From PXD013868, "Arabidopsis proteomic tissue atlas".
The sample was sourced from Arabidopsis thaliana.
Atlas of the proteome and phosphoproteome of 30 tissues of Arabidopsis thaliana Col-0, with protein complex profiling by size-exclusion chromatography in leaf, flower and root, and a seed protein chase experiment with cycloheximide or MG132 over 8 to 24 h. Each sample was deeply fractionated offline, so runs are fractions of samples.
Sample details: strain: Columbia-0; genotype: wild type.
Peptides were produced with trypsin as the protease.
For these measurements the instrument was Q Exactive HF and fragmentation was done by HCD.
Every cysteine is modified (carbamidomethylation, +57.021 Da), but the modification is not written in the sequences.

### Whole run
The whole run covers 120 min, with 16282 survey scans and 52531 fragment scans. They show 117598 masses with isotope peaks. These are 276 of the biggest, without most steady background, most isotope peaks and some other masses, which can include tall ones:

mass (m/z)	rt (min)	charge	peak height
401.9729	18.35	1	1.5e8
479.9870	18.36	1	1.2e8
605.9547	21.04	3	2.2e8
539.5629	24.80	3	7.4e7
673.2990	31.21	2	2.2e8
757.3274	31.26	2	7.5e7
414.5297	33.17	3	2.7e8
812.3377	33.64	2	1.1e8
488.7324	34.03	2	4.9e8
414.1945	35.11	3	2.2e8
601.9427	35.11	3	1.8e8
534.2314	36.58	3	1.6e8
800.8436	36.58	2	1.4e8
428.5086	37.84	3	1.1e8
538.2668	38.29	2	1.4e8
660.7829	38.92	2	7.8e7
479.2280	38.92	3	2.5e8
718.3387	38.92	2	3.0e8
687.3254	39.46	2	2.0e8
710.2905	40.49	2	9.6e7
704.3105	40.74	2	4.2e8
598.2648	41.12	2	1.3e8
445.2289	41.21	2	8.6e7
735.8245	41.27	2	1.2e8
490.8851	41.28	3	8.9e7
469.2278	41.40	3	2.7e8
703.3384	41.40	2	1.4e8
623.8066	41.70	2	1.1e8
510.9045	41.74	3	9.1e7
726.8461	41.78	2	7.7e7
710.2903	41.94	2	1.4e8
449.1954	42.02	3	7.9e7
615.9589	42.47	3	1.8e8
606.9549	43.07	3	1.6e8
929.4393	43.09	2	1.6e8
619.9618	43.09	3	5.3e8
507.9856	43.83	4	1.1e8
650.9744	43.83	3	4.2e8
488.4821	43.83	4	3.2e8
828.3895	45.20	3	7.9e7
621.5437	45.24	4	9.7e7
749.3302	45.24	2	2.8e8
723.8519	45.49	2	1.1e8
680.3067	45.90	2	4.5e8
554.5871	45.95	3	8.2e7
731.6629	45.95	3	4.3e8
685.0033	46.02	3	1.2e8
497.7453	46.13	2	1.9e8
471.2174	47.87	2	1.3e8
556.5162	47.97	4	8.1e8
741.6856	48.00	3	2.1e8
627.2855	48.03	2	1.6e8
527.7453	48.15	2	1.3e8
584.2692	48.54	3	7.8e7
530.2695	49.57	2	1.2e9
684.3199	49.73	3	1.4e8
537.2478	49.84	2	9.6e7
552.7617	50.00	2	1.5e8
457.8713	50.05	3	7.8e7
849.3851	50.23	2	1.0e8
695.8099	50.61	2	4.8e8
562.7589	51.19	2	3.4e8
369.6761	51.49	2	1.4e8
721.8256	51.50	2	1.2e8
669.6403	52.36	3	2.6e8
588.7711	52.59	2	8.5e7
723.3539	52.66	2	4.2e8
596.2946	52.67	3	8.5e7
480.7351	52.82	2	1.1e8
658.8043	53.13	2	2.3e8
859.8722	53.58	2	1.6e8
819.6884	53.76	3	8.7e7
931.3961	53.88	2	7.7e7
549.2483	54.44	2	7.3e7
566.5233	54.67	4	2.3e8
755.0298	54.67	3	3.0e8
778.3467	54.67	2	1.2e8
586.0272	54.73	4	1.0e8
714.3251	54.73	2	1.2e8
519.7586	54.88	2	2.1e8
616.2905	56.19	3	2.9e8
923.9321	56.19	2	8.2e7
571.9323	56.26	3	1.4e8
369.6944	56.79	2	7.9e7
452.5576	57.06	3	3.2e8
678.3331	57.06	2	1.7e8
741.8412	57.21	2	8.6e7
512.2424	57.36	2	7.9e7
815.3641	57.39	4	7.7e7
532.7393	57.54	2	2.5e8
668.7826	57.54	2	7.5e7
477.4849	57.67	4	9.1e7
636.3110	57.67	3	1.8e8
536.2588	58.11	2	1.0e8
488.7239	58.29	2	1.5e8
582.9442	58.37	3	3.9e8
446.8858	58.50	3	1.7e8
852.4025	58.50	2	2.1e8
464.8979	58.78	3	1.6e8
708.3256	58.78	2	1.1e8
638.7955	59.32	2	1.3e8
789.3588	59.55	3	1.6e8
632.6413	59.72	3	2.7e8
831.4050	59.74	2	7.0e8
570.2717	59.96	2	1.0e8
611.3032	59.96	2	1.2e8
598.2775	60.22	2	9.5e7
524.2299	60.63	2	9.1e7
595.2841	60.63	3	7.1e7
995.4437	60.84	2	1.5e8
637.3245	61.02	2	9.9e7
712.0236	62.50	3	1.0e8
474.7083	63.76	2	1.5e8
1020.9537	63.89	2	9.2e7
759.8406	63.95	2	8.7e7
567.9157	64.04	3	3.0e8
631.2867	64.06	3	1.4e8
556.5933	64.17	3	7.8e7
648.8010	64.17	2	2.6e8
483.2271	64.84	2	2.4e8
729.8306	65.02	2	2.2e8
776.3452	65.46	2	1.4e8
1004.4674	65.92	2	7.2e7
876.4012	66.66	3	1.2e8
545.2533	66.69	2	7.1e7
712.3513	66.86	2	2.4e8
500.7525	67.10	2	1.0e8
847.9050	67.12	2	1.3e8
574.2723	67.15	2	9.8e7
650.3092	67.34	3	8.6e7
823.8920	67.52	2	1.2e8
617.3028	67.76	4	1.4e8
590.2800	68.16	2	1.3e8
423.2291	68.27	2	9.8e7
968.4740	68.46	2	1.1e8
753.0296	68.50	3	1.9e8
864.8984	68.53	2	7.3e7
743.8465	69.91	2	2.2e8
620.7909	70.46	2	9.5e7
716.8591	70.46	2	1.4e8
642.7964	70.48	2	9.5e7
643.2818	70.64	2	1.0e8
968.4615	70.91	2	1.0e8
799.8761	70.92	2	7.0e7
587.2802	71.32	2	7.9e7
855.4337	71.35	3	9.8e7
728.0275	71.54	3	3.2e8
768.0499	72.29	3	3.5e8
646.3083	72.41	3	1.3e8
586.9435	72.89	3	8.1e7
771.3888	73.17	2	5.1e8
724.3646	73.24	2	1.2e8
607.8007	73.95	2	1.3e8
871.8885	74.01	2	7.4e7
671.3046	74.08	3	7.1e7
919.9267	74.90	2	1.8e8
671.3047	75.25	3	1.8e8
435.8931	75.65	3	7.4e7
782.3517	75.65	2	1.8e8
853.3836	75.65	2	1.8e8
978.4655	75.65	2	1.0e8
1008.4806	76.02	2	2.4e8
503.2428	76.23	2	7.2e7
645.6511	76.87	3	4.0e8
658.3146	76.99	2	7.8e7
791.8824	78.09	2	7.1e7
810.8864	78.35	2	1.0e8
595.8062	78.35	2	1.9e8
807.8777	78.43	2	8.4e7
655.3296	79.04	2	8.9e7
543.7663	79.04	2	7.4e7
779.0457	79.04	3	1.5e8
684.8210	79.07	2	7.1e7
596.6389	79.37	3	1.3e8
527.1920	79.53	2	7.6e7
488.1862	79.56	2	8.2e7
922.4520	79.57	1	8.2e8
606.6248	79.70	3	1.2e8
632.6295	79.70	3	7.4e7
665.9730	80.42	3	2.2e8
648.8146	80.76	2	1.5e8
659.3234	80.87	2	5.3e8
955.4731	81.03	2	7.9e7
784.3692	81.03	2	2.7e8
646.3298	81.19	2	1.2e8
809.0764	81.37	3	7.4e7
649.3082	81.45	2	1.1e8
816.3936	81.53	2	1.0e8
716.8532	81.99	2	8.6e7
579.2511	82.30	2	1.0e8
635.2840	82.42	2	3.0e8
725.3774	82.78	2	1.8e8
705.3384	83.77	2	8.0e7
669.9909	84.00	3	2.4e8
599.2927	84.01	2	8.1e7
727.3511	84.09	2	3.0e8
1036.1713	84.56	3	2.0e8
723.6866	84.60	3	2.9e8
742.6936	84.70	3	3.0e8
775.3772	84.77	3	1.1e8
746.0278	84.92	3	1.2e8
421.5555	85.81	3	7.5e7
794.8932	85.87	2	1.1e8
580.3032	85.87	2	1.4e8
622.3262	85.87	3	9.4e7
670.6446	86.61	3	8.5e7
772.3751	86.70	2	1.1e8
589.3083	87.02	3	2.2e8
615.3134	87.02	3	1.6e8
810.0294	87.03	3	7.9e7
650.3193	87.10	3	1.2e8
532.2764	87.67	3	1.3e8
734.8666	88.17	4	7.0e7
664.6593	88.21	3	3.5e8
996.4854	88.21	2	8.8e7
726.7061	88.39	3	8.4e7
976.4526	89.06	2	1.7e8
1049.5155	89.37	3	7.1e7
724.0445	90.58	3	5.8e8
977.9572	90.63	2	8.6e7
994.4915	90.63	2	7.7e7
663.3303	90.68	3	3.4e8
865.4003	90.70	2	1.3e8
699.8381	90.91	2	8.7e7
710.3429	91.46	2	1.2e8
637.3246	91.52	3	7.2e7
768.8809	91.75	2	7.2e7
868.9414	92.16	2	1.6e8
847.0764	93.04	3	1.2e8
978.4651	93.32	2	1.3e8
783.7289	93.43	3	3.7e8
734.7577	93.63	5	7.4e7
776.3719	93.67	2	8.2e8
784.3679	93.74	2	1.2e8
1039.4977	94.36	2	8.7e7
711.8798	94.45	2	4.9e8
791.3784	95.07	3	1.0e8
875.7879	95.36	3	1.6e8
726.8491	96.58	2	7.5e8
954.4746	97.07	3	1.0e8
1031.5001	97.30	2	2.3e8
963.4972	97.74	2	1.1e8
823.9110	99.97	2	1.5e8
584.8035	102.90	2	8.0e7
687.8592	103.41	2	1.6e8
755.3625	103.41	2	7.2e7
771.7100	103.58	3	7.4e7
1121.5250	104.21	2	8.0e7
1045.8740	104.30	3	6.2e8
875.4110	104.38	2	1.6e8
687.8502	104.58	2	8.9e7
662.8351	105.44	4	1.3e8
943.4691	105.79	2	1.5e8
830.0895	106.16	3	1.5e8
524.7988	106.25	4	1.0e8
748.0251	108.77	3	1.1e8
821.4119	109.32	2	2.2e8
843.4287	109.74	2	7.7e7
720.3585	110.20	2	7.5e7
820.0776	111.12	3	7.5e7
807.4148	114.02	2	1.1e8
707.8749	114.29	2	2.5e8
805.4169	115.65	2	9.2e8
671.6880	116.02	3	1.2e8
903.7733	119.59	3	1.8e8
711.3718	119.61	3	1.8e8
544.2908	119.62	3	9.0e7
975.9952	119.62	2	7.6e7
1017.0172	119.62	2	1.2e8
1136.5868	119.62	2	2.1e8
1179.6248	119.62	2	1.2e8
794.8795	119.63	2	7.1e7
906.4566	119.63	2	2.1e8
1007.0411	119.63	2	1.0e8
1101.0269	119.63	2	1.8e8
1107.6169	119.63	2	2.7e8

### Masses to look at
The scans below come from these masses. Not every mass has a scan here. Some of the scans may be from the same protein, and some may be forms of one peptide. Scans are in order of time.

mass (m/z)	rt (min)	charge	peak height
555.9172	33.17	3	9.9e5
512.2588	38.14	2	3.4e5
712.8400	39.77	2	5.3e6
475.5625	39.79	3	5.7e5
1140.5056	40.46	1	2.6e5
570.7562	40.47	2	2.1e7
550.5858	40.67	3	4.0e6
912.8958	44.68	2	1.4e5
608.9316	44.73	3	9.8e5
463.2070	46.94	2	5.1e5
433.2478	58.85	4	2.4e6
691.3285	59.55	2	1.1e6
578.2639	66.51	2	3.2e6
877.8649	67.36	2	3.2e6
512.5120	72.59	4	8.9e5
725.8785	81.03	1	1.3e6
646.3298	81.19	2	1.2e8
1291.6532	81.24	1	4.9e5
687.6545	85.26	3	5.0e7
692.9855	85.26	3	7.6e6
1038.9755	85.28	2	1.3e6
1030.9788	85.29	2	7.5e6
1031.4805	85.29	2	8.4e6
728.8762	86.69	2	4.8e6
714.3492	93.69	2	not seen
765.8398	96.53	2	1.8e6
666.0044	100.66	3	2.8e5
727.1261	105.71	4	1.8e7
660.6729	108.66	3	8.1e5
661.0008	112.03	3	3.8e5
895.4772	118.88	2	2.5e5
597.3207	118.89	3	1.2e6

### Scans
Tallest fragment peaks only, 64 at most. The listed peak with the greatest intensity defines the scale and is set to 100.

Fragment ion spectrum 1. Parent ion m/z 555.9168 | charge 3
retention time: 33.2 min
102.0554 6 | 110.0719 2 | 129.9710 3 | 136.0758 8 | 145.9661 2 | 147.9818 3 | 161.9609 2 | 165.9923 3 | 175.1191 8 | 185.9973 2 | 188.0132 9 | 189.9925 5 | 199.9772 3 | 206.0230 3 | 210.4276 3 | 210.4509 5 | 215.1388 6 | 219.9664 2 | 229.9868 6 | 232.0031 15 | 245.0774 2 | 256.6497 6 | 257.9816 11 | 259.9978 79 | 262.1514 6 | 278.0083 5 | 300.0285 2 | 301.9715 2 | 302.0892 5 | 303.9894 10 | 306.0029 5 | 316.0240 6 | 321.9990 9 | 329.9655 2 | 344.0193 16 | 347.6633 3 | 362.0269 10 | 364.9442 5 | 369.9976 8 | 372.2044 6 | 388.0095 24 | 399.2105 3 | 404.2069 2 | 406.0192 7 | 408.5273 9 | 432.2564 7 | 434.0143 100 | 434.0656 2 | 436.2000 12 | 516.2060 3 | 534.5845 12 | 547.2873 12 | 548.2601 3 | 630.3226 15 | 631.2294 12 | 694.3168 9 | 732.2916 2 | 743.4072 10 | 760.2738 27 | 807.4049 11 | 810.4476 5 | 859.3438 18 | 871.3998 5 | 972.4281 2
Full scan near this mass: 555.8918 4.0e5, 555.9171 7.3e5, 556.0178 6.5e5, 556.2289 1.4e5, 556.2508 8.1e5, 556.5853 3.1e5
Proposed sequence: RDDEDEVLM[Oxidation]DKER - almost certain
Source protein: Uncharacterized protein At5g49220 (At5g49220, Q8VZK6)
Assignments: 760.2738 -> b6 | 859.3438 -> b7 | 630.3226 -> y5-CH4SO | 631.2294 -> b5 | 547.2873 -> y4 | 534.5845 -> prec-CH4SO^3 | 807.4049 -> y6 | 743.4072 -> y6-CH4SO | 694.3168 -> y5 | 175.1191 -> y1 | 432.2564 -> y3 | 102.0554 -> immonium E | 372.2044 -> y6-CH4SO^2 | 516.2060 -> b4 | 347.6633 -> y5^2 | 972.4281 -> b8 | 404.2069 -> y6^2

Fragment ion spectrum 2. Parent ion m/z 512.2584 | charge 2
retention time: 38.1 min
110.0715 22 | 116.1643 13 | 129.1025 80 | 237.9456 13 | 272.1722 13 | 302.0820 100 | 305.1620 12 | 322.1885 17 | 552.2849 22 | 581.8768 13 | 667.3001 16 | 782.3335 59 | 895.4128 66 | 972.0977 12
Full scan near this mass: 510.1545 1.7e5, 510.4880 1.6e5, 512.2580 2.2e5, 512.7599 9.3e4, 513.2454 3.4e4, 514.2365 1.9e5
Proposed sequence: KLDDTEFR - almost certain
Source protein: Serine/arginine-rich-splicing factor SR34 (SR34, O22315) (or a close relative)
Assignments: 895.4128 -> y7 | 782.3335 -> y6 | 552.2849 -> y4 | 322.1885 -> y2 | 667.3001 -> y5 | 305.1620 -> y2-NH3

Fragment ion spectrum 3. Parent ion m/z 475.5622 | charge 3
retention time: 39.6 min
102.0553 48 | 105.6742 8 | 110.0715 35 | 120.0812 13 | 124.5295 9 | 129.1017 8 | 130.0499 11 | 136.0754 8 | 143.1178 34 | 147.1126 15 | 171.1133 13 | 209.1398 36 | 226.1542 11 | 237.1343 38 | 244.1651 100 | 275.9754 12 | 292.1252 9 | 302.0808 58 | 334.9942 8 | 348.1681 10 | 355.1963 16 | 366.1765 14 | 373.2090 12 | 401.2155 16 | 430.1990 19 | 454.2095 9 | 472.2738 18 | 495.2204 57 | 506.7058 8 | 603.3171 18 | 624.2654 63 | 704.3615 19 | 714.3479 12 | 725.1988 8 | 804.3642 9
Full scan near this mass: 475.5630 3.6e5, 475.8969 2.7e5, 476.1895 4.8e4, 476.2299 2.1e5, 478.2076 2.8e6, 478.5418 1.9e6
Proposed sequence: HVEEEPTMVEPK - almost certain
Source protein: NEDD8-activating enzyme E1 regulatory subunit AXR1 (AXR1, P42744)
Assignments: 244.1651 -> y2 | 624.2654 -> b5 | 495.2204 -> b4 | 102.0553 -> immonium E | 237.1343 -> b2 | 209.1398 -> a2 | 110.0715 -> immonium H | 704.3615 -> y6 | 603.3171 -> y5 | 472.2738 -> y4 | 355.1963 -> y3-H2O | 401.2155 -> y7^2 | 147.1126 -> y1 | 366.1765 -> b3 | 373.2090 -> y3 | 226.1542 -> y2-H2O | 348.1681 -> b3-H2O | 129.1017 -> y1-H2O

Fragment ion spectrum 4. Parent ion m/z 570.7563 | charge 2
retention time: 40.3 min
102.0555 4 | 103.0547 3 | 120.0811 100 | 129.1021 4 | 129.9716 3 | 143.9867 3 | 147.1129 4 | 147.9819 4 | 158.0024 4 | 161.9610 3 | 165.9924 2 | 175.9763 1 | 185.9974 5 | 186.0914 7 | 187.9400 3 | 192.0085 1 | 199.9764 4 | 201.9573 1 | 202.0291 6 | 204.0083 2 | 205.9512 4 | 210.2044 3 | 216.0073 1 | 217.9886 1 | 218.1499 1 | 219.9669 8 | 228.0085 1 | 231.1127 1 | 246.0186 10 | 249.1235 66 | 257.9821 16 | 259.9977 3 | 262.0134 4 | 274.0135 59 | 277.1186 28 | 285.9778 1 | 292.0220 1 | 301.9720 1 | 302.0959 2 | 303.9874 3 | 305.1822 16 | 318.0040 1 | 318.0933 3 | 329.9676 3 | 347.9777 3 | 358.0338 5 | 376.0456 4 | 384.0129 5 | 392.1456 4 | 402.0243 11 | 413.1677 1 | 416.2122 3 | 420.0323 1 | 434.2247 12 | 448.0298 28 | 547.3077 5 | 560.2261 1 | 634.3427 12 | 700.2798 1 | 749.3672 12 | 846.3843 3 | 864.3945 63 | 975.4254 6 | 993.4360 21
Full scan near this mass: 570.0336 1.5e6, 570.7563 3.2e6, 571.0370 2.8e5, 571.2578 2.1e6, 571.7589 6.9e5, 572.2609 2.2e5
Proposed sequence: FEDDSIESAK - almost certain
Source protein: Protein CDC73 homolog (CDC73, Q9LJ87)
Assignments: 120.0811 -> immonium F | 249.1235 -> a2 | 864.3945 -> y8 | 277.1186 -> b2 | 993.4360 -> y9 | 305.1822 -> y3 | 634.3427 -> y6 | 434.2247 -> y4 | 749.3672 -> y7 | 975.4254 -> y9-H2O | 547.3077 -> y5 | 129.1021 -> y1-H2O | 147.1129 -> y1 | 392.1456 -> b3 | 102.0555 -> immonium E | 318.0933 -> DDS internal | 846.3843 -> y8-H2O | 416.2122 -> y4-H2O | 218.1499 -> y2

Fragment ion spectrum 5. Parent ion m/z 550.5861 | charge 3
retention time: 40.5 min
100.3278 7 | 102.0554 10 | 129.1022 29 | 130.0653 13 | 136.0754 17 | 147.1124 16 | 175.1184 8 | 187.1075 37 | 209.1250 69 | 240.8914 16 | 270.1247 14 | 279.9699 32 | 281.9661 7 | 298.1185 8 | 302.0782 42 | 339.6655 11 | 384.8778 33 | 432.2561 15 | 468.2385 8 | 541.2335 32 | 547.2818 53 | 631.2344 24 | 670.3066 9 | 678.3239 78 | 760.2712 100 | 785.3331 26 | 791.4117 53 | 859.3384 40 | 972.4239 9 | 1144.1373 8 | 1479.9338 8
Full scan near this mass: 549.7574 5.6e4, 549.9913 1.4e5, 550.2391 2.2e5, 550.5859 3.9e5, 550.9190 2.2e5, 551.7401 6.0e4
Relative to scan 1, this peptide measures about 15.99 Da lighter. Shared peaks include that scan's b5, b6, b7, b8, y1, y3 and y4. Shifted by that mass, divided by the ion's charge: that scan's y5 to 678.3239, y5^2 to 339.6655, y6 to 791.4117.
Proposed sequence: RDDEDEVLMDKER - almost certain
Source protein: Uncharacterized protein At5g49220 (At5g49220, Q8VZK6)
Assignments: 760.2712 -> b6 | 678.3239 -> y5 | 547.2818 -> y4 | 791.4117 -> y6 | 859.3384 -> b7 | 631.2344 -> b5 | 432.2561 -> y3 | 339.6655 -> y5^2 | 102.0554 -> immonium E | 972.4239 -> b8 | 175.1184 -> y1

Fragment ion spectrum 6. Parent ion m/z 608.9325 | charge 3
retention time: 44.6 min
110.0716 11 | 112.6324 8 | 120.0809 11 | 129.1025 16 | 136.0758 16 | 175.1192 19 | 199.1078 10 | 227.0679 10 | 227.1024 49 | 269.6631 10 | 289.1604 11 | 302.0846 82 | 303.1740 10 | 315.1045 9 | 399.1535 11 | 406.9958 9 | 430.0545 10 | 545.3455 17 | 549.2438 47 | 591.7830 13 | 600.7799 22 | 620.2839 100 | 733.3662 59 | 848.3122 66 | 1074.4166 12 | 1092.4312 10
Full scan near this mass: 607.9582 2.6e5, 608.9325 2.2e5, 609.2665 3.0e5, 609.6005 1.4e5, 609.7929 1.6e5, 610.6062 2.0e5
Proposed sequence: EDGTDHPNPEIAEMNR - highly likely
Source protein: Pre-mRNA-splicing factor 38 (PRP38, Q8LB54)
Assignments: 620.2839 -> y5 | 848.3122 -> b8-H2O | 733.3662 -> y6 | 227.1024 -> PE internal | 549.2438 -> y4 | 175.1192 -> y1 | 1074.4166 -> b10-H2O | 289.1604 -> y2 | 110.0716 -> immonium H | 199.1078 -> PE-CO internal | 227.0679 -> b2-H2O | 1092.4312 -> b10

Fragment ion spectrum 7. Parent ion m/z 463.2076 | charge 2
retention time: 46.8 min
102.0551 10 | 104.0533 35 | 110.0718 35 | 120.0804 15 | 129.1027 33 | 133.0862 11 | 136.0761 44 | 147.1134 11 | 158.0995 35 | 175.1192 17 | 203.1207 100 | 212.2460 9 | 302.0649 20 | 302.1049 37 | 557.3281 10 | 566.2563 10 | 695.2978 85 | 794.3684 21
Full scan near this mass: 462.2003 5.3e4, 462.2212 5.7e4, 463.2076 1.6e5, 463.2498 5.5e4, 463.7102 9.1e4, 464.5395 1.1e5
Proposed sequence: MVEDEFR - almost certain
Source protein: NEDD8-activating enzyme E1 regulatory subunit AXR1 (AXR1, P42744)
Assignments: 203.1207 -> a2 | 695.2978 -> y5 | 104.0533 -> immonium M | 794.3684 -> y6 | 175.1192 -> y1 | 120.0804 -> immonium F | 102.0551 -> immonium E | 566.2563 -> y4

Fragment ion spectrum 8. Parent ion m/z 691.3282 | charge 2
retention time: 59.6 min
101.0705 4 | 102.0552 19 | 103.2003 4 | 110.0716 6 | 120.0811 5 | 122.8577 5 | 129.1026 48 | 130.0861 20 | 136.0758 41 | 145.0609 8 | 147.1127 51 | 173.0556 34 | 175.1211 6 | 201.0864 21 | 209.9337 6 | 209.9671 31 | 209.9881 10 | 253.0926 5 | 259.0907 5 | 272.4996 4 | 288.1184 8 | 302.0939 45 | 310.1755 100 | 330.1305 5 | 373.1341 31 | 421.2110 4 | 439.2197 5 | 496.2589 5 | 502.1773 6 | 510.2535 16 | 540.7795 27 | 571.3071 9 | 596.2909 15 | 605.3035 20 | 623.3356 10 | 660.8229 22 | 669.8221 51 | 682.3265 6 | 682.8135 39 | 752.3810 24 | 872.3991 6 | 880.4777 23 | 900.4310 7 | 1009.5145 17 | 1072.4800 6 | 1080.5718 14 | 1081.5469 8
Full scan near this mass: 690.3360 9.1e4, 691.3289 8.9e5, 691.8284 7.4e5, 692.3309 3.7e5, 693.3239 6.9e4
Proposed sequence: [Carbamyl]-EEAEKEIAEYK - highly likely
Source protein: V-type proton ATPase subunit G1 (VHA-G1, O82628)
Assignments: 310.1755 -> y2 | 147.1127 -> y1 | 129.1026 -> y1-H2O | 302.0939 -> b2 | 136.0758 -> immonium Y | 682.8135 -> prec-NH3^2 | 173.0556 -> b1 | 373.1341 -> b3 | 540.7795 -> y9^2 | 752.3810 -> y6 | 880.4777 -> y7 | 201.0864 -> EA internal | 605.3035 -> y10^2 | 130.0861 -> y1-NH3 | 102.0552 -> immonium E | 1009.5145 -> y8 | 510.2535 -> y4 | 596.2909 -> y10-H2O^2 | 623.3356 -> y5 | 145.0609 -> a1 | 502.1773 -> b4 | 1072.4800 -> b9 | 682.3265 -> prec-H2O^2 | 872.3991 -> b7 | 330.1305 -> EAE internal | 439.2197 -> y3 | 496.2589 -> y8-H2O^2 | 421.2110 -> y3-H2O

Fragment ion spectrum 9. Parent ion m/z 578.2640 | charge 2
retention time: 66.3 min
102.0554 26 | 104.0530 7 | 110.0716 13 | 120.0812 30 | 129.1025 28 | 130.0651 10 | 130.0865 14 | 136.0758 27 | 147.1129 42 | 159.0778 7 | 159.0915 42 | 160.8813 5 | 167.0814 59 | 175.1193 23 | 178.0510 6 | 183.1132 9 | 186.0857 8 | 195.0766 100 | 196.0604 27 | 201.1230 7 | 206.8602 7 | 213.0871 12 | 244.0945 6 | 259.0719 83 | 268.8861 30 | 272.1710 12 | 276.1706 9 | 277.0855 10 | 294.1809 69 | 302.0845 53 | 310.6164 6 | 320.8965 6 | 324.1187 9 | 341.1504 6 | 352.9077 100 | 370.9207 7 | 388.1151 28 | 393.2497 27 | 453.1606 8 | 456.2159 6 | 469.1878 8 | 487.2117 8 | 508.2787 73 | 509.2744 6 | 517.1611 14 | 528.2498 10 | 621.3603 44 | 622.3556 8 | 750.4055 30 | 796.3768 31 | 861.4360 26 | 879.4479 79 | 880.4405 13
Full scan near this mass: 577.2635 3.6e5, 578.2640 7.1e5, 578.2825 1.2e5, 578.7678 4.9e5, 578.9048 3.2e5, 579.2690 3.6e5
Proposed sequence: EM[Oxidation]EEIDVFK - almost certain
Source protein: Calcium-transporting ATPase 2, plasma membrane-type (ACA2, O81108) (or a close relative)
Assignments: 259.0719 -> b2-H2O | 879.4479 -> y7 | 508.2787 -> y4 | 294.1809 -> y2 | 621.3603 -> y5 | 147.1129 -> y1 | 750.4055 -> y6 | 120.0812 -> immonium F | 388.1151 -> b3-H2O | 129.1025 -> y1-H2O | 393.2497 -> y3 | 102.0554 -> a1 | 861.4360 -> y7-H2O | 130.0865 -> y1-NH3 | 517.1611 -> b4-H2O | 213.0871 -> b2-CH4SO | 277.0855 -> b2 | 276.1706 -> y2-H2O | 104.0530 -> immonium M

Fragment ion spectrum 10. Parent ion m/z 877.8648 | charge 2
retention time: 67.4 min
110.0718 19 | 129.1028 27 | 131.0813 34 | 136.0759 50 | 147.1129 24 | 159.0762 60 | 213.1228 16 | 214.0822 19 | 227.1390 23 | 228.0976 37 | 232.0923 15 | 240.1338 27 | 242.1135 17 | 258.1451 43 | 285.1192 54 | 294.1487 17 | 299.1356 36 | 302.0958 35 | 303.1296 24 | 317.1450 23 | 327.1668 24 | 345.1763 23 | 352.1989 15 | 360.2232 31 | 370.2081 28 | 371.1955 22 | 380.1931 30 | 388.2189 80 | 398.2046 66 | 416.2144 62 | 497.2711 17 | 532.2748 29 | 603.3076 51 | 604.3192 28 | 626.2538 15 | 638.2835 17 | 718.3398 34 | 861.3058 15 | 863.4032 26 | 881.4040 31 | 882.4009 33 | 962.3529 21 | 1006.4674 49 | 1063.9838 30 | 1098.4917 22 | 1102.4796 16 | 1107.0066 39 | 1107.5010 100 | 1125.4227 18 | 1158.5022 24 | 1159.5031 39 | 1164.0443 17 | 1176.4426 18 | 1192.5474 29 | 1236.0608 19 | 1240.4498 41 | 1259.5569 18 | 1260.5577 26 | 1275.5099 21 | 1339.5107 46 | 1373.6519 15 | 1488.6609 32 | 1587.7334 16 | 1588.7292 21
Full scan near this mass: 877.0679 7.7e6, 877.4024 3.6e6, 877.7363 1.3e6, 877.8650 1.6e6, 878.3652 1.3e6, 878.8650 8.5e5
Proposed sequence: GTTGVVDYTCYEDM[Oxidation]K - almost certain
Source protein: Serine/arginine-rich-splicing factor SR34 (SR34, O22315)
Assignments: 388.2189 -> a5 | 398.2046 -> b5-H2O | 416.2144 -> b5 | 159.0762 -> b2 | 136.0759 -> immonium Y | 1339.5107 -> y10 | 258.1451 -> TGV internal | 1240.4498 -> y9 | 299.1356 -> b4-H2O | 131.0813 -> a2 | 240.1338 -> TGV-H2O internal | 129.1028 -> y1-H2O | 147.1129 -> y1 | 317.1450 -> b4 | 345.1763 -> y3-CH4SO | 371.1955 -> GVVD internal | 962.3529 -> y7 | 1176.4426 -> y9-CH4SO | 1125.4227 -> y8 | 242.1135 -> b3-H2O | 294.1487 -> y2 | 497.2711 -> b6-H2O | 861.3058 -> y6
Further peaks fit a co-eluting peptide: ASSGLSDGSAAHVDLTGGYYDAGDNVK/3 at m/z 876.40, with 303.1296 -> b4 | 360.2232 -> y3 | 532.2748 -> y5 | 603.3076 -> y6 | 718.3398 -> y7 | 881.4040 -> y8 | 1158.5022 -> y11 | 1259.5569 -> y12

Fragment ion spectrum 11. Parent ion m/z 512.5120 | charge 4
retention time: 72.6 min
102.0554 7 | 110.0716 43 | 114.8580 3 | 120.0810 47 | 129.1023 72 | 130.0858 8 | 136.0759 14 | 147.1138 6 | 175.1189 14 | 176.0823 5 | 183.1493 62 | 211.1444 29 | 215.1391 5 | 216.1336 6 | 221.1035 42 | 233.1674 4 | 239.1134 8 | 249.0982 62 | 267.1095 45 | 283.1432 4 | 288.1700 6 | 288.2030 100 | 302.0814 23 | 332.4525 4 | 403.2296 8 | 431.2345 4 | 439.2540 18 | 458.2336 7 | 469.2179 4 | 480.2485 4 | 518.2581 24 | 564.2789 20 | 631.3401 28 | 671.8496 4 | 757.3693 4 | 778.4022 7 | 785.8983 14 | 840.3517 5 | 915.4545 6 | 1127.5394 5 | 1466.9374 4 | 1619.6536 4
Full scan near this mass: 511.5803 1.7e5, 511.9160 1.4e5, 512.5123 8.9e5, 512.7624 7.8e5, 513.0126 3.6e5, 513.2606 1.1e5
Proposed sequence: EHPIIDSKPDHFLDDLR - almost certain
Source protein: NEDD8-activating enzyme E1 regulatory subunit AXR1 (AXR1, P42744)
Assignments: 288.2030 -> y2 | 183.1493 -> PI-CO internal | 249.0982 -> b2-H2O | 120.0810 -> immonium F | 267.1095 -> b2 | 110.0716 -> immonium H | 211.1444 -> PI internal | 631.3401 -> y5 | 518.2581 -> y4 | 564.2789 -> y9^2 | 439.2540 -> PIID internal | 175.1189 -> y1 | 785.8983 -> y13^2 | 239.1134 -> a2 | 403.2296 -> y3 | 102.0554 -> a1 | 778.4022 -> y6 | 458.2336 -> y7^2 | 915.4545 -> y7 | 216.1336 -> SK internal | 1127.5394 -> y9 | 671.8496 -> y11^2 | 480.2485 -> y16^4

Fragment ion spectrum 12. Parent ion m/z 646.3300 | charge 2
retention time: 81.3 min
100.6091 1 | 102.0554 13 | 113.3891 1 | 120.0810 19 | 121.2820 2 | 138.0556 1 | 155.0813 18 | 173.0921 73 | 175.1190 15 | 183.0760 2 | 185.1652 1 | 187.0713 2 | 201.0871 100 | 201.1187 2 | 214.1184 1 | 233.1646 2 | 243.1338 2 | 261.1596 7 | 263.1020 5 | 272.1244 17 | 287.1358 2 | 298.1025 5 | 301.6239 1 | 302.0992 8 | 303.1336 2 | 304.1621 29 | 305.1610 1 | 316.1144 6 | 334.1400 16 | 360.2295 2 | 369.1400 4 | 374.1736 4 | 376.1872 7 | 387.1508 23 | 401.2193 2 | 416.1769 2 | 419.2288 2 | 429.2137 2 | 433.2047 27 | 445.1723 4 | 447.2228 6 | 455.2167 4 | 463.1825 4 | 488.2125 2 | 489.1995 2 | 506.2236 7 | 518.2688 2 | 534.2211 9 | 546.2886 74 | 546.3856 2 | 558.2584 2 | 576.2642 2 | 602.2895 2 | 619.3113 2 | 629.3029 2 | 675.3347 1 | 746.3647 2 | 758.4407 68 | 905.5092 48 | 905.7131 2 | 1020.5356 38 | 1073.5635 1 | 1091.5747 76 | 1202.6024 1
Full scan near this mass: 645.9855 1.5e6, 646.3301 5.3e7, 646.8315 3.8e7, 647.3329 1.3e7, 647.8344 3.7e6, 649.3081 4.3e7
Proposed sequence: AEADFLVIEER - almost certain
Source protein: NEDD8-activating enzyme E1 regulatory subunit AXR1 (AXR1, P42744)
Assignments: 201.0871 -> b2 | 1091.5747 -> y9 | 546.2886 -> y4 | 173.0921 -> a2 | 758.4407 -> y6 | 905.5092 -> y7 | 1020.5356 -> y8 | 304.1621 -> y2 | 433.2047 -> y3 | 387.1508 -> b4 | 120.0810 -> immonium F | 272.1244 -> b3 | 334.1400 -> ADF internal | 175.1190 -> y1 | 102.0554 -> immonium E | 534.2211 -> b5 | 376.1872 -> DFL internal | 506.2236 -> a5 | 261.1596 -> FL internal | 316.1144 -> EAD internal | 447.2228 -> ADFL internal | 298.1025 -> EAD-H2O internal | 263.1020 -> DF internal | 463.1825 -> EADF internal | 369.1400 -> b4-H2O | 233.1646 -> FL-CO internal | 416.1769 -> y3-NH3 | 183.0760 -> b2-H2O | 187.0713 -> AD internal | 243.1338 -> IE internal | 360.2295 -> FLV internal | 287.1358 -> y2-NH3 | 1073.5635 -> y9-H2O | 1202.6024 -> y10-H2O

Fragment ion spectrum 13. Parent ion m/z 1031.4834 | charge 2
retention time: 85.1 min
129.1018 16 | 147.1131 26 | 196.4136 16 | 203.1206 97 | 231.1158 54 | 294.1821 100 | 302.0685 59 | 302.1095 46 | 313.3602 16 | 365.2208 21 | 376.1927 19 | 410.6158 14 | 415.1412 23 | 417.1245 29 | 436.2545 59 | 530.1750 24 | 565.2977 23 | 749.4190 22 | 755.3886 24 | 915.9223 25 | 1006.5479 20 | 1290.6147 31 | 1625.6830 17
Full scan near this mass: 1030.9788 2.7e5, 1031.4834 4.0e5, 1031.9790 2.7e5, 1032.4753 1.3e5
Proposed sequence: MVSTDEDNYKEAIEAAFK via the M+1 peak - highly likely
Source protein: NEDD8-activating enzyme E1 regulatory subunit AXR1 (AXR1, P42744)
Assignments: 294.1821 -> y2 | 203.1206 -> a2 | 436.2545 -> y4 | 231.1158 -> b2 | 147.1131 -> y1 | 915.9223 -> y16^2 | 565.2977 -> y5 | 749.4190 -> y7 | 365.2208 -> y3 | 1006.5479 -> y9 | 1625.6830 -> b14 | 129.1018 -> y1-H2O

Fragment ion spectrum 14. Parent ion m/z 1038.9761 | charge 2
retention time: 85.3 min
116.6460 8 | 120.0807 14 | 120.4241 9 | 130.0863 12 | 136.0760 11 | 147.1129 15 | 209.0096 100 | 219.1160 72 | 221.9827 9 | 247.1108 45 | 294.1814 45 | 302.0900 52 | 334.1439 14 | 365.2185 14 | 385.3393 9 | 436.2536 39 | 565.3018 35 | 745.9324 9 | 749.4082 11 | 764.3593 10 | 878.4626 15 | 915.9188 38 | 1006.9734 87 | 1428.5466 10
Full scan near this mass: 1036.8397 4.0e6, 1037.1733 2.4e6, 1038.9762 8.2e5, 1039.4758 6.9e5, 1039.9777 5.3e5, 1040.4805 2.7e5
Proposed sequence: M[Oxidation]VSTDEDNYKEAIEAAFK - almost certain
Source protein: NEDD8-activating enzyme E1 regulatory subunit AXR1 (AXR1, P42744)
Assignments: 1006.9734 -> prec-CH4SO^2 | 219.1160 -> a2 | 247.1108 -> b2 | 294.1814 -> y2 | 436.2536 -> y4 | 915.9188 -> y16^2 | 565.3018 -> y5 | 147.1129 -> y1 | 878.4626 -> y8 | 334.1439 -> b3 | 120.0807 -> immonium F | 365.2185 -> y3 | 130.0863 -> y1-NH3 | 136.0760 -> immonium Y

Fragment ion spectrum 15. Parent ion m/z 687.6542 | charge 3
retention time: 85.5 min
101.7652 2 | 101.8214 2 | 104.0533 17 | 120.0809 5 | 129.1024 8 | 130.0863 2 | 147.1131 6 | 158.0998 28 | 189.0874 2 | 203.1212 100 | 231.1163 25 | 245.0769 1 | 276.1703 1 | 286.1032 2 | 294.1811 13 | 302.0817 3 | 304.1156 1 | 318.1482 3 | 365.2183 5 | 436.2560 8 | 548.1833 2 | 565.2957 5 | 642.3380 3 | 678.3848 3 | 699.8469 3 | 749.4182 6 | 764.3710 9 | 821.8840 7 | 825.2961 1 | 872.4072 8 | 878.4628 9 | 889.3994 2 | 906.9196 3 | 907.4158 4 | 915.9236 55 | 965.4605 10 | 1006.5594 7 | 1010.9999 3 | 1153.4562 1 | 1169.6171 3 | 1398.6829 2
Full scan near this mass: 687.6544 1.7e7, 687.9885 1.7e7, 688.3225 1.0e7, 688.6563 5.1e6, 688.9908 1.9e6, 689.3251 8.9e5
Against scan 14, the neutral mass is about 16.00 Da lighter. Recurring here: that scan's y1, y2, y3, y4, y5, y8 and y16^2. Shifted by that mass: that scan's b2 to 231.1163, b3 to 318.1482.
Proposed sequence: MVSTDEDNYKEAIEAAFK - almost certain
Source protein: NEDD8-activating enzyme E1 regulatory subunit AXR1 (AXR1, P42744)
Assignments: 203.1212 -> a2 | 915.9236 -> y16^2 | 231.1163 -> b2 | 104.0533 -> immonium M | 294.1811 -> y2 | 965.4605 -> y17^2 | 764.3710 -> y13^2 | 878.4628 -> y8 | 872.4072 -> y15^2 | 129.1024 -> y1-H2O | 436.2560 -> y4 | 1006.5594 -> y9 | 821.8840 -> y14^2 | 147.1131 -> y1 | 749.4182 -> y7 | 565.2957 -> y5 | 365.2183 -> y3 | 120.0809 -> immonium F | 907.4158 -> y16-NH3^2 | 906.9196 -> y16-H2O^2 | 678.3848 -> y6 | 699.8469 -> y12^2 | 318.1482 -> b3 | 1169.6171 -> y10 | 642.3380 -> y11^2 | 130.0863 -> y1-NH3 | 1398.6829 -> y12 | 189.0874 -> ST internal | 286.1032 -> STD-H2O internal | 304.1156 -> STD internal | 276.1703 -> y2-H2O | 245.0769 -> DE internal

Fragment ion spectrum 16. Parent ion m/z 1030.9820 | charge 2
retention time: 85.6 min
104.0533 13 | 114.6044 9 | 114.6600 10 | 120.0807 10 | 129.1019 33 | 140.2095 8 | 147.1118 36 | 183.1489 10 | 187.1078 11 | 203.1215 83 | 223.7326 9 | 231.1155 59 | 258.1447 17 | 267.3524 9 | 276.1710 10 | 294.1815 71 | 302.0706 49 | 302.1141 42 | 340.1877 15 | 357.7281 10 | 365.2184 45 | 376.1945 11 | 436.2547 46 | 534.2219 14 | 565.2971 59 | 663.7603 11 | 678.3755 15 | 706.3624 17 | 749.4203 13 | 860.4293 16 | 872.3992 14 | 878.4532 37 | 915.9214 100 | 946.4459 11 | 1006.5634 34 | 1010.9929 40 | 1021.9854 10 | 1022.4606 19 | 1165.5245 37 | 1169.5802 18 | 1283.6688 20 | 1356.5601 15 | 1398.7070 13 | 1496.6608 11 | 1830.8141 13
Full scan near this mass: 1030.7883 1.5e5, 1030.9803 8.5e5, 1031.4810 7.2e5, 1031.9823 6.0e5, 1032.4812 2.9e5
Same neutral mass as scan 15, at another charge and at about the same time. Recurring here: that scan's y5, y6, y7, y8, y9, y12, y15^2 and y16^2.
Proposed sequence: MVSTDEDNYKEAIEAAFK - almost certain
Source protein: NEDD8-activating enzyme E1 regulatory subunit AXR1 (AXR1, P42744)
Assignments: 915.9214 -> y16^2 | 203.1215 -> a2 | 294.1815 -> y2 | 565.2971 -> y5 | 231.1155 -> b2 | 436.2547 -> y4 | 365.2184 -> y3 | 878.4532 -> y8 | 147.1118 -> y1 | 1006.5634 -> y9 | 129.1019 -> y1-H2O | 1283.6688 -> y11 | 1022.4606 -> prec-NH3^2 | 258.1447 -> KE internal | 678.3755 -> y6 | 872.3992 -> y15^2 | 534.2219 -> b5 | 1398.7070 -> y12 | 1830.8141 -> y16 | 749.4203 -> y7 | 104.0533 -> immonium M | 1496.6608 -> b13 | 187.1078 -> VS internal | 1021.9854 -> prec-H2O^2 | 120.0807 -> immonium F | 276.1710 -> y2-H2O

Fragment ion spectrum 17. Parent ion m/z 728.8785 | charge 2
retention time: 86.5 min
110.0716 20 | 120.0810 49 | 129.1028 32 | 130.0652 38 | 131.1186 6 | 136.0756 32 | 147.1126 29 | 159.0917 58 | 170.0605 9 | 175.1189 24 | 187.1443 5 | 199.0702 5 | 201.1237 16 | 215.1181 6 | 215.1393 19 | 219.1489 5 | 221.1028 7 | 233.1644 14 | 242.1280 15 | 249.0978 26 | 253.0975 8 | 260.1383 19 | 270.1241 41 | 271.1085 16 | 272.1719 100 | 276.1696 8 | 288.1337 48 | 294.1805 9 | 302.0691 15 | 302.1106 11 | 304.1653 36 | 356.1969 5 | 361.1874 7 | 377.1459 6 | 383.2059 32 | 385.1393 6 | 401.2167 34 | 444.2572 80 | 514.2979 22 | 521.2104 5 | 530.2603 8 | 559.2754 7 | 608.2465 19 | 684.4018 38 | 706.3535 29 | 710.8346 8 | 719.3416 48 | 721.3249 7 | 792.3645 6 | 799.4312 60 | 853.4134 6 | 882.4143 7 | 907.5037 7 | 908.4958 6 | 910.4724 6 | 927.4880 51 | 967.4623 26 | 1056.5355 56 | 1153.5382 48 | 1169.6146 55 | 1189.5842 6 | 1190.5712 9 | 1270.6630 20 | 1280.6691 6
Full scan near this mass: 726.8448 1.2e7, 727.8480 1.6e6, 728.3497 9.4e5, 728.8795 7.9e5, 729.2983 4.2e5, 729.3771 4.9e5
Proposed sequence: WTLEQN[Deamidated]GLLEPR - almost certain
Source protein: Pre-mRNA-splicing factor 38 (PRP38, Q8LB54)
Assignments: 272.1719 -> y2 | 799.4312 -> y7 | 159.0917 -> immonium W | 1056.5355 -> b9 | 1169.6146 -> y10 | 927.4880 -> y8 | 288.1337 -> b2 | 270.1241 -> b2-H2O | 684.4018 -> y6 | 401.2167 -> b3 | 383.2059 -> b3-H2O | 175.1189 -> y1 | 514.2979 -> y4 | 1270.6630 -> y11 | 260.1383 -> a2 | 215.1393 -> TL internal | 530.2603 -> b4 | 187.1443 -> TL-CO internal

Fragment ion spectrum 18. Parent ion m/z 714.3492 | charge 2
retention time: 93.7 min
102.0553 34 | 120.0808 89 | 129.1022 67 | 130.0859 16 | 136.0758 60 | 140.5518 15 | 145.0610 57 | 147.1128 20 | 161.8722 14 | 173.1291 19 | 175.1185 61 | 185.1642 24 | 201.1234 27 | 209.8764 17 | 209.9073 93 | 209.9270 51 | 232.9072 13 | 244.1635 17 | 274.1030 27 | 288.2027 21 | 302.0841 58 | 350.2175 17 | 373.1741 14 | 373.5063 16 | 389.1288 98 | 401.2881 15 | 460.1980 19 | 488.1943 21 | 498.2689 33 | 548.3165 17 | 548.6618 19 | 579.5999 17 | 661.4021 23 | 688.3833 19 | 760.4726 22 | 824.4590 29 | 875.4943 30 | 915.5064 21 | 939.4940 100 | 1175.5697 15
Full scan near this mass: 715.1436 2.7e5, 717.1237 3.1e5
Proposed sequence: SGEDVDYIM[Oxidation]LIR via the M+1 peak - almost certain
Source protein: Protein CDC73 homolog (CDC73, Q9LJ87)
Assignments: 939.4940 -> y7 | 389.1288 -> b4 | 175.1185 -> y1 | 136.0758 -> immonium Y | 145.0610 -> b2 | 102.0553 -> immonium E | 875.4943 -> y7-CH4SO | 824.4590 -> y6 | 274.1030 -> b3 | 661.4021 -> y5 | 760.4726 -> y6-CH4SO | 288.2027 -> y2 | 488.1943 -> b5 | 548.3165 -> y4 | 401.2881 -> y3

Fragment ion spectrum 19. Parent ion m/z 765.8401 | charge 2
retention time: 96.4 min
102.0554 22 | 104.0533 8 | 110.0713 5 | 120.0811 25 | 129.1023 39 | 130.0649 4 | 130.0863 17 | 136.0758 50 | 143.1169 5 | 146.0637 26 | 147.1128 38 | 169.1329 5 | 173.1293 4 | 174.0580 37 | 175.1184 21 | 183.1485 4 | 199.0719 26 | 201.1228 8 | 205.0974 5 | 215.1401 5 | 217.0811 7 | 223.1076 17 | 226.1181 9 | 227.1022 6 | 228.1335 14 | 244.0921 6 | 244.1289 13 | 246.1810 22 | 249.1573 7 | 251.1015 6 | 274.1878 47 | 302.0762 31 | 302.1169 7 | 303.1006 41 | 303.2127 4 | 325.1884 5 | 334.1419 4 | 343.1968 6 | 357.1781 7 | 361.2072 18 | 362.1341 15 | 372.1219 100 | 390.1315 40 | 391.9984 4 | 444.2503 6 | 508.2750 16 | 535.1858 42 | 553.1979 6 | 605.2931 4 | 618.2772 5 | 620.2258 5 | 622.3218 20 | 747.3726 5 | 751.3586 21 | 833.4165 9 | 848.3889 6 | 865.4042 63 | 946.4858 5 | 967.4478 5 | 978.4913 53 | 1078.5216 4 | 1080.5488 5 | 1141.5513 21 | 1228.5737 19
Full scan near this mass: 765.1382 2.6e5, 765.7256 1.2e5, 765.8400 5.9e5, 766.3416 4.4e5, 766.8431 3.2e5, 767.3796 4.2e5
Proposed sequence: [Acetyl]-MESYLNENFDVK - almost certain
Source protein: Calcium-transporting ATPase 2, plasma membrane-type (ACA2, O81108)
Assignments: 372.1219 -> b3-H2O | 865.4042 -> y7 | 978.4913 -> y8 | 136.0758 -> immonium Y | 535.1858 -> b4-H2O | 303.1006 -> b2 | 390.1315 -> b3 | 129.1023 -> y1-H2O | 147.1128 -> y1 | 174.0580 -> b1 | 199.0719 -> ES-H2O internal | 146.0637 -> a1 | 120.0811 -> immonium F | 246.1810 -> y2 | 102.0554 -> immonium E | 1141.5513 -> y9 | 751.3586 -> y6 | 622.3218 -> y5 | 1228.5737 -> y10 | 361.2072 -> y3 | 130.0863 -> y1-NH3 | 223.1076 -> SY-CO internal | 508.2750 -> y4 | 362.1341 -> a3 | 228.1335 -> LN internal | 104.0533 -> immonium M | 217.0811 -> ES internal | 357.1781 -> LNE internal | 343.1968 -> y3-H2O | 553.1979 -> b4 | 251.1015 -> SY internal | 244.0921 -> NE internal | 605.2931 -> y5-NH3

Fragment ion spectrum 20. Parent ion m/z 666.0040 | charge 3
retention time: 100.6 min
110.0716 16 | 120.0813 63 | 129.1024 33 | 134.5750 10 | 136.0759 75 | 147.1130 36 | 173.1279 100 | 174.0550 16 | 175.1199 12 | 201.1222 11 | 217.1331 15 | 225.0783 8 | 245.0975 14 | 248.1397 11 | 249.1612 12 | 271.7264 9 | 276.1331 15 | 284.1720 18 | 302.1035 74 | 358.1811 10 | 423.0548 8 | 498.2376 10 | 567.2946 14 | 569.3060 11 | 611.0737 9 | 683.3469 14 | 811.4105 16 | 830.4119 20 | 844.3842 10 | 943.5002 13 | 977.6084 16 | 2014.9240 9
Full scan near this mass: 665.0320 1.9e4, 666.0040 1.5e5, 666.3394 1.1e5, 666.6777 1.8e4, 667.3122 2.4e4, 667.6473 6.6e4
Proposed sequence: QFVPM[Oxidation]LGTYIFNGIDHK - almost certain
Source protein: NEDD8-activating enzyme E1 regulatory subunit AXR1 (AXR1, P42744)
Assignments: 136.0759 -> immonium Y | 120.0813 -> immonium F | 147.1130 -> y1 | 129.1024 -> y1-H2O | 830.4119 -> y7 | 284.1720 -> y2 | 811.4105 -> y14^2 | 110.0716 -> immonium H | 276.1331 -> b2 | 683.3469 -> y6 | 245.0975 -> PM[Oxidation] internal | 943.5002 -> y8 | 248.1397 -> a2 | 569.3060 -> y5 | 358.1811 -> b3-NH3

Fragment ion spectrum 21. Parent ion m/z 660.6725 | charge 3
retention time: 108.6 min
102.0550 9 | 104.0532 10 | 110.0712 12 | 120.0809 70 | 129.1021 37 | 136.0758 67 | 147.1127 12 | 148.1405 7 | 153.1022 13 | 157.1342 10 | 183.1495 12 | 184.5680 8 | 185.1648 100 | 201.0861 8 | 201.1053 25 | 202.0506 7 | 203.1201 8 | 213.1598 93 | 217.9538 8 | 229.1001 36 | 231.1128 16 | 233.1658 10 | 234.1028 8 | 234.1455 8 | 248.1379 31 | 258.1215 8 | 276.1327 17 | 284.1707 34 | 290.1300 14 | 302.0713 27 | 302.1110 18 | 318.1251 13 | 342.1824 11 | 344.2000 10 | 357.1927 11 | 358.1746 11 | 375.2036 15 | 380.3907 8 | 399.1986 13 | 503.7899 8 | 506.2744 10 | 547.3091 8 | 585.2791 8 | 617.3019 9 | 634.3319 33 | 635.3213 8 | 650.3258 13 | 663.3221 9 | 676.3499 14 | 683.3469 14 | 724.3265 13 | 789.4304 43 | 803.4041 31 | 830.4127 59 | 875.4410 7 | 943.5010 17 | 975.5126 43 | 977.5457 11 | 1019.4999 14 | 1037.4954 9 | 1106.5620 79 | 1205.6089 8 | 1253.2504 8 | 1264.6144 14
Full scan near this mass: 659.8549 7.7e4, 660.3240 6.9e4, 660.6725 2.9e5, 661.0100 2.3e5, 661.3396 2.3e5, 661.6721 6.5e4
Compared with scan 20, the neutral mass is about 15.99 Da lighter. Shared peaks include that scan's b2, y1, y2, y6, y7 and y8. Shifted by that mass, divided by the ion's charge: scan 20's y14^2 to 803.4041.
Proposed sequence: QFVPMLGTYIFNGIDHK - almost certain
Source protein: NEDD8-activating enzyme E1 regulatory subunit AXR1 (AXR1, P42744)
Assignments: 1106.5620 -> y9 | 120.0809 -> immonium F | 136.0758 -> immonium Y | 830.4127 -> y7 | 129.1021 -> y1-H2O | 229.1001 -> PM internal | 284.1707 -> y2 | 803.4041 -> y14^2 | 248.1379 -> a2 | 201.1053 -> PM-CO internal | 276.1327 -> b2 | 943.5010 -> y8 | 375.2036 -> b3 | 1019.4999 -> b9-H2O | 1264.6144 -> y11 | 683.3469 -> y6 | 399.1986 -> y3 | 110.0712 -> immonium H | 147.1127 -> y1 | 357.1927 -> b3-H2O | 358.1746 -> b3-NH3 | 342.1824 -> y6^2 | 104.0532 -> immonium M | 1037.4954 -> b9 | 258.1215 -> b2-H2O | 585.2791 -> b5-H2O
Further peaks fit a co-eluting peptide: IVMWLEELASK/2 at m/z 659.86, with 213.1598 -> b2 | 234.1455 -> y2 | 344.2000 -> b3 | 547.3091 -> y5 | 676.3499 -> y6 | 789.4304 -> y7 | 975.5126 -> y8

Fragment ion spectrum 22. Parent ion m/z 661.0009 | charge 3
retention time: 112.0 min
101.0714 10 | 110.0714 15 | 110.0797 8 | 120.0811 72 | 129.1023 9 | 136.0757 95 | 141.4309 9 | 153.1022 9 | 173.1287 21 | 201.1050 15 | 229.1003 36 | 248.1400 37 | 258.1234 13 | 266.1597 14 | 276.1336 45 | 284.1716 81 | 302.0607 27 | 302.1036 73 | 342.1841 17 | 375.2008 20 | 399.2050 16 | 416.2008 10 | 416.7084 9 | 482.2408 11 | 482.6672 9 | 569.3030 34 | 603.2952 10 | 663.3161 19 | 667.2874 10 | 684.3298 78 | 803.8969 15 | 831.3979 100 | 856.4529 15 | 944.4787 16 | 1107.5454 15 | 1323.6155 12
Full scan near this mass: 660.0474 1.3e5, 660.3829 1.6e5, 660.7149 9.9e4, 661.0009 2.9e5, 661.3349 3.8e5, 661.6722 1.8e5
Relative to scan 21, the neutral mass is about 0.99 Da heavier. The peaks in common include scan 21's b2, b3 and y2. Moved by the same mass, divided by the ion's charge: scan 21's y6 to 684.3298, y7 to 831.3979, y8 to 944.4787, y9 to 1107.5454, y14^2 to 803.8969.
Proposed sequence: QFVPMLGTYIFN[Deamidated]GIDHK - almost certain
Source protein: NEDD8-activating enzyme E1 regulatory subunit AXR1 (AXR1, P42744)
Assignments: 831.3979 -> y7 | 136.0757 -> immonium Y | 284.1716 -> y2 | 684.3298 -> y6 | 120.0811 -> immonium F | 276.1336 -> b2 | 248.1400 -> a2 | 229.1003 -> PM internal | 569.3030 -> y5 | 375.2008 -> b3 | 663.3161 -> PMLGTY internal | 342.1841 -> PML internal | 944.4787 -> y8 | 399.2050 -> PMLG internal | 110.0714 -> immonium H | 201.1050 -> PM-CO internal | 1107.5454 -> y9 | 803.8969 -> y14^2 | 266.1597 -> y2-H2O | 258.1234 -> b2-H2O | 416.2008 -> y7^2 | 603.2952 -> b5 | 101.0714 -> a1 | 129.1023 -> y1-H2O

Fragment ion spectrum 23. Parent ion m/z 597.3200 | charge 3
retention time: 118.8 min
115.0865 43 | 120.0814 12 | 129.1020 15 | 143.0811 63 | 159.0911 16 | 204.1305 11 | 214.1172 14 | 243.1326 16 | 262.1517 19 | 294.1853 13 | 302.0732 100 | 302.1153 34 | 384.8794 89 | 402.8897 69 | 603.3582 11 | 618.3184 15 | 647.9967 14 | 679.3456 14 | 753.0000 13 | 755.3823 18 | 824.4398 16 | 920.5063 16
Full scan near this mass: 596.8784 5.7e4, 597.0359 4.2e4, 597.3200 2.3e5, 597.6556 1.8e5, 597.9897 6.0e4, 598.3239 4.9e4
Proposed sequence: AAALEVWEKLEEFVR - highly likely
Source protein: Protein CDC73 homolog (CDC73, Q9LJ87)
Assignments: 143.0811 -> b2 | 115.0865 -> a2 | 920.5063 -> y7 | 824.4398 -> y13^2 | 159.0911 -> immonium W | 618.3184 -> y9^2 | 214.1172 -> b3 | 679.3456 -> y5 | 120.0814 -> immonium F

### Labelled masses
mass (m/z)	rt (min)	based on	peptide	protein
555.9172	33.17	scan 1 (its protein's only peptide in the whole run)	RDDEDEVLM[Oxidation]DKER	Uncharacterized protein At5g49220 (Q8VZK6) (rests on one peptide)
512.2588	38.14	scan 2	KLDDTEFR	SR34 (or a close relative)
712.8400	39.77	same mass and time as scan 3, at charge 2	HVEEEPTMVEPK	AXR1
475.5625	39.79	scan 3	HVEEEPTMVEPK	AXR1
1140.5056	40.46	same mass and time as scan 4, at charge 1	FEDDSIESAK	CDC73
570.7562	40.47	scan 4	FEDDSIESAK	CDC73
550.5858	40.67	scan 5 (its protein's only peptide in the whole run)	RDDEDEVLMDKER	Uncharacterized protein At5g49220 (Q8VZK6) (rests on one peptide)
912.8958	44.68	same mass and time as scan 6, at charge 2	EDGTDHPNPEIAEMNR	PRP38
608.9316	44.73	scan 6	EDGTDHPNPEIAEMNR	PRP38
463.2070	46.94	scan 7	MVEDEFR	AXR1
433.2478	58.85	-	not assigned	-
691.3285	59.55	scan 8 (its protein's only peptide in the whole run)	[Carbamyl]-EEAEKEIAEYK	VHA-G1 (rests on one peptide)
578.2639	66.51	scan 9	EM[Oxidation]EEIDVFK	ACA2 (or a close relative)
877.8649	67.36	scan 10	GTTGVVDYTCYEDM[Oxidation]K	SR34
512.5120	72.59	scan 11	EHPIIDSKPDHFLDDLR	AXR1
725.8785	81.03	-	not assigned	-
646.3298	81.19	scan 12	AEADFLVIEER	AXR1
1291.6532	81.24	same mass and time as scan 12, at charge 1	AEADFLVIEER	AXR1
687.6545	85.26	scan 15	MVSTDEDNYKEAIEAAFK	AXR1
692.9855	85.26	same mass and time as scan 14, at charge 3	M[Oxidation]VSTDEDNYKEAIEAAFK	AXR1
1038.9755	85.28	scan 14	M[Oxidation]VSTDEDNYKEAIEAAFK	AXR1
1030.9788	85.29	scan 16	MVSTDEDNYKEAIEAAFK	AXR1
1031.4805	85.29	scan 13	MVSTDEDNYKEAIEAAFK via the M+1 peak	AXR1
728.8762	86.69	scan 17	WTLEQN[Deamidated]GLLEPR	PRP38
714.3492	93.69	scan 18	SGEDVDYIM[Oxidation]LIR via the M+1 peak	CDC73
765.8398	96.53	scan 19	[Acetyl]-MESYLNENFDVK	ACA2
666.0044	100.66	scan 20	QFVPM[Oxidation]LGTYIFNGIDHK	AXR1
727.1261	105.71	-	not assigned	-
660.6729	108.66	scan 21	QFVPMLGTYIFNGIDHK	AXR1
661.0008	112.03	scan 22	QFVPMLGTYIFN[Deamidated]GIDHK	AXR1
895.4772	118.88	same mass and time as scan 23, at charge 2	AAALEVWEKLEEFVR	CDC73
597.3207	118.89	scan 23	AAALEVWEKLEEFVR	CDC73

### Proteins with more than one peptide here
- Scans 2 and 10: 2 peptides of Serine/arginine-rich-splicing factor SR34 (SR34, O22315). These scans cover residues 156-170 and 175-182 of its 303 residues. 1 of the peptides could also come from a close relative.
- Scans 3, 7, 11, 12, 13, 14, 15, 16, 20, 21 and 22: 6 peptides of NEDD8-activating enzyme E1 regulatory subunit AXR1 (AXR1, P42744). These scans cover residues 10-21, 179-195, 263-280, 355-365, 402-408 and 518-534 of its 540 residues.
- Scans 4, 18 and 23: 3 peptides of Protein CDC73 homolog (CDC73, Q9LJ87). These scans cover residues 149-160, 365-374 and 396-410 of its 415 residues.
- Scans 6 and 17: 2 peptides of Pre-mRNA-splicing factor 38 (PRP38, Q8LB54). These scans cover residues 169-180 and 328-343 of its 355 residues.
- Scans 9 and 19: 2 peptides of Calcium-transporting ATPase 2, plasma membrane-type (ACA2, O81108). These scans cover residues 1-12 and 944-952 of its 1014 residues. 1 of the peptides could also come from a close relative.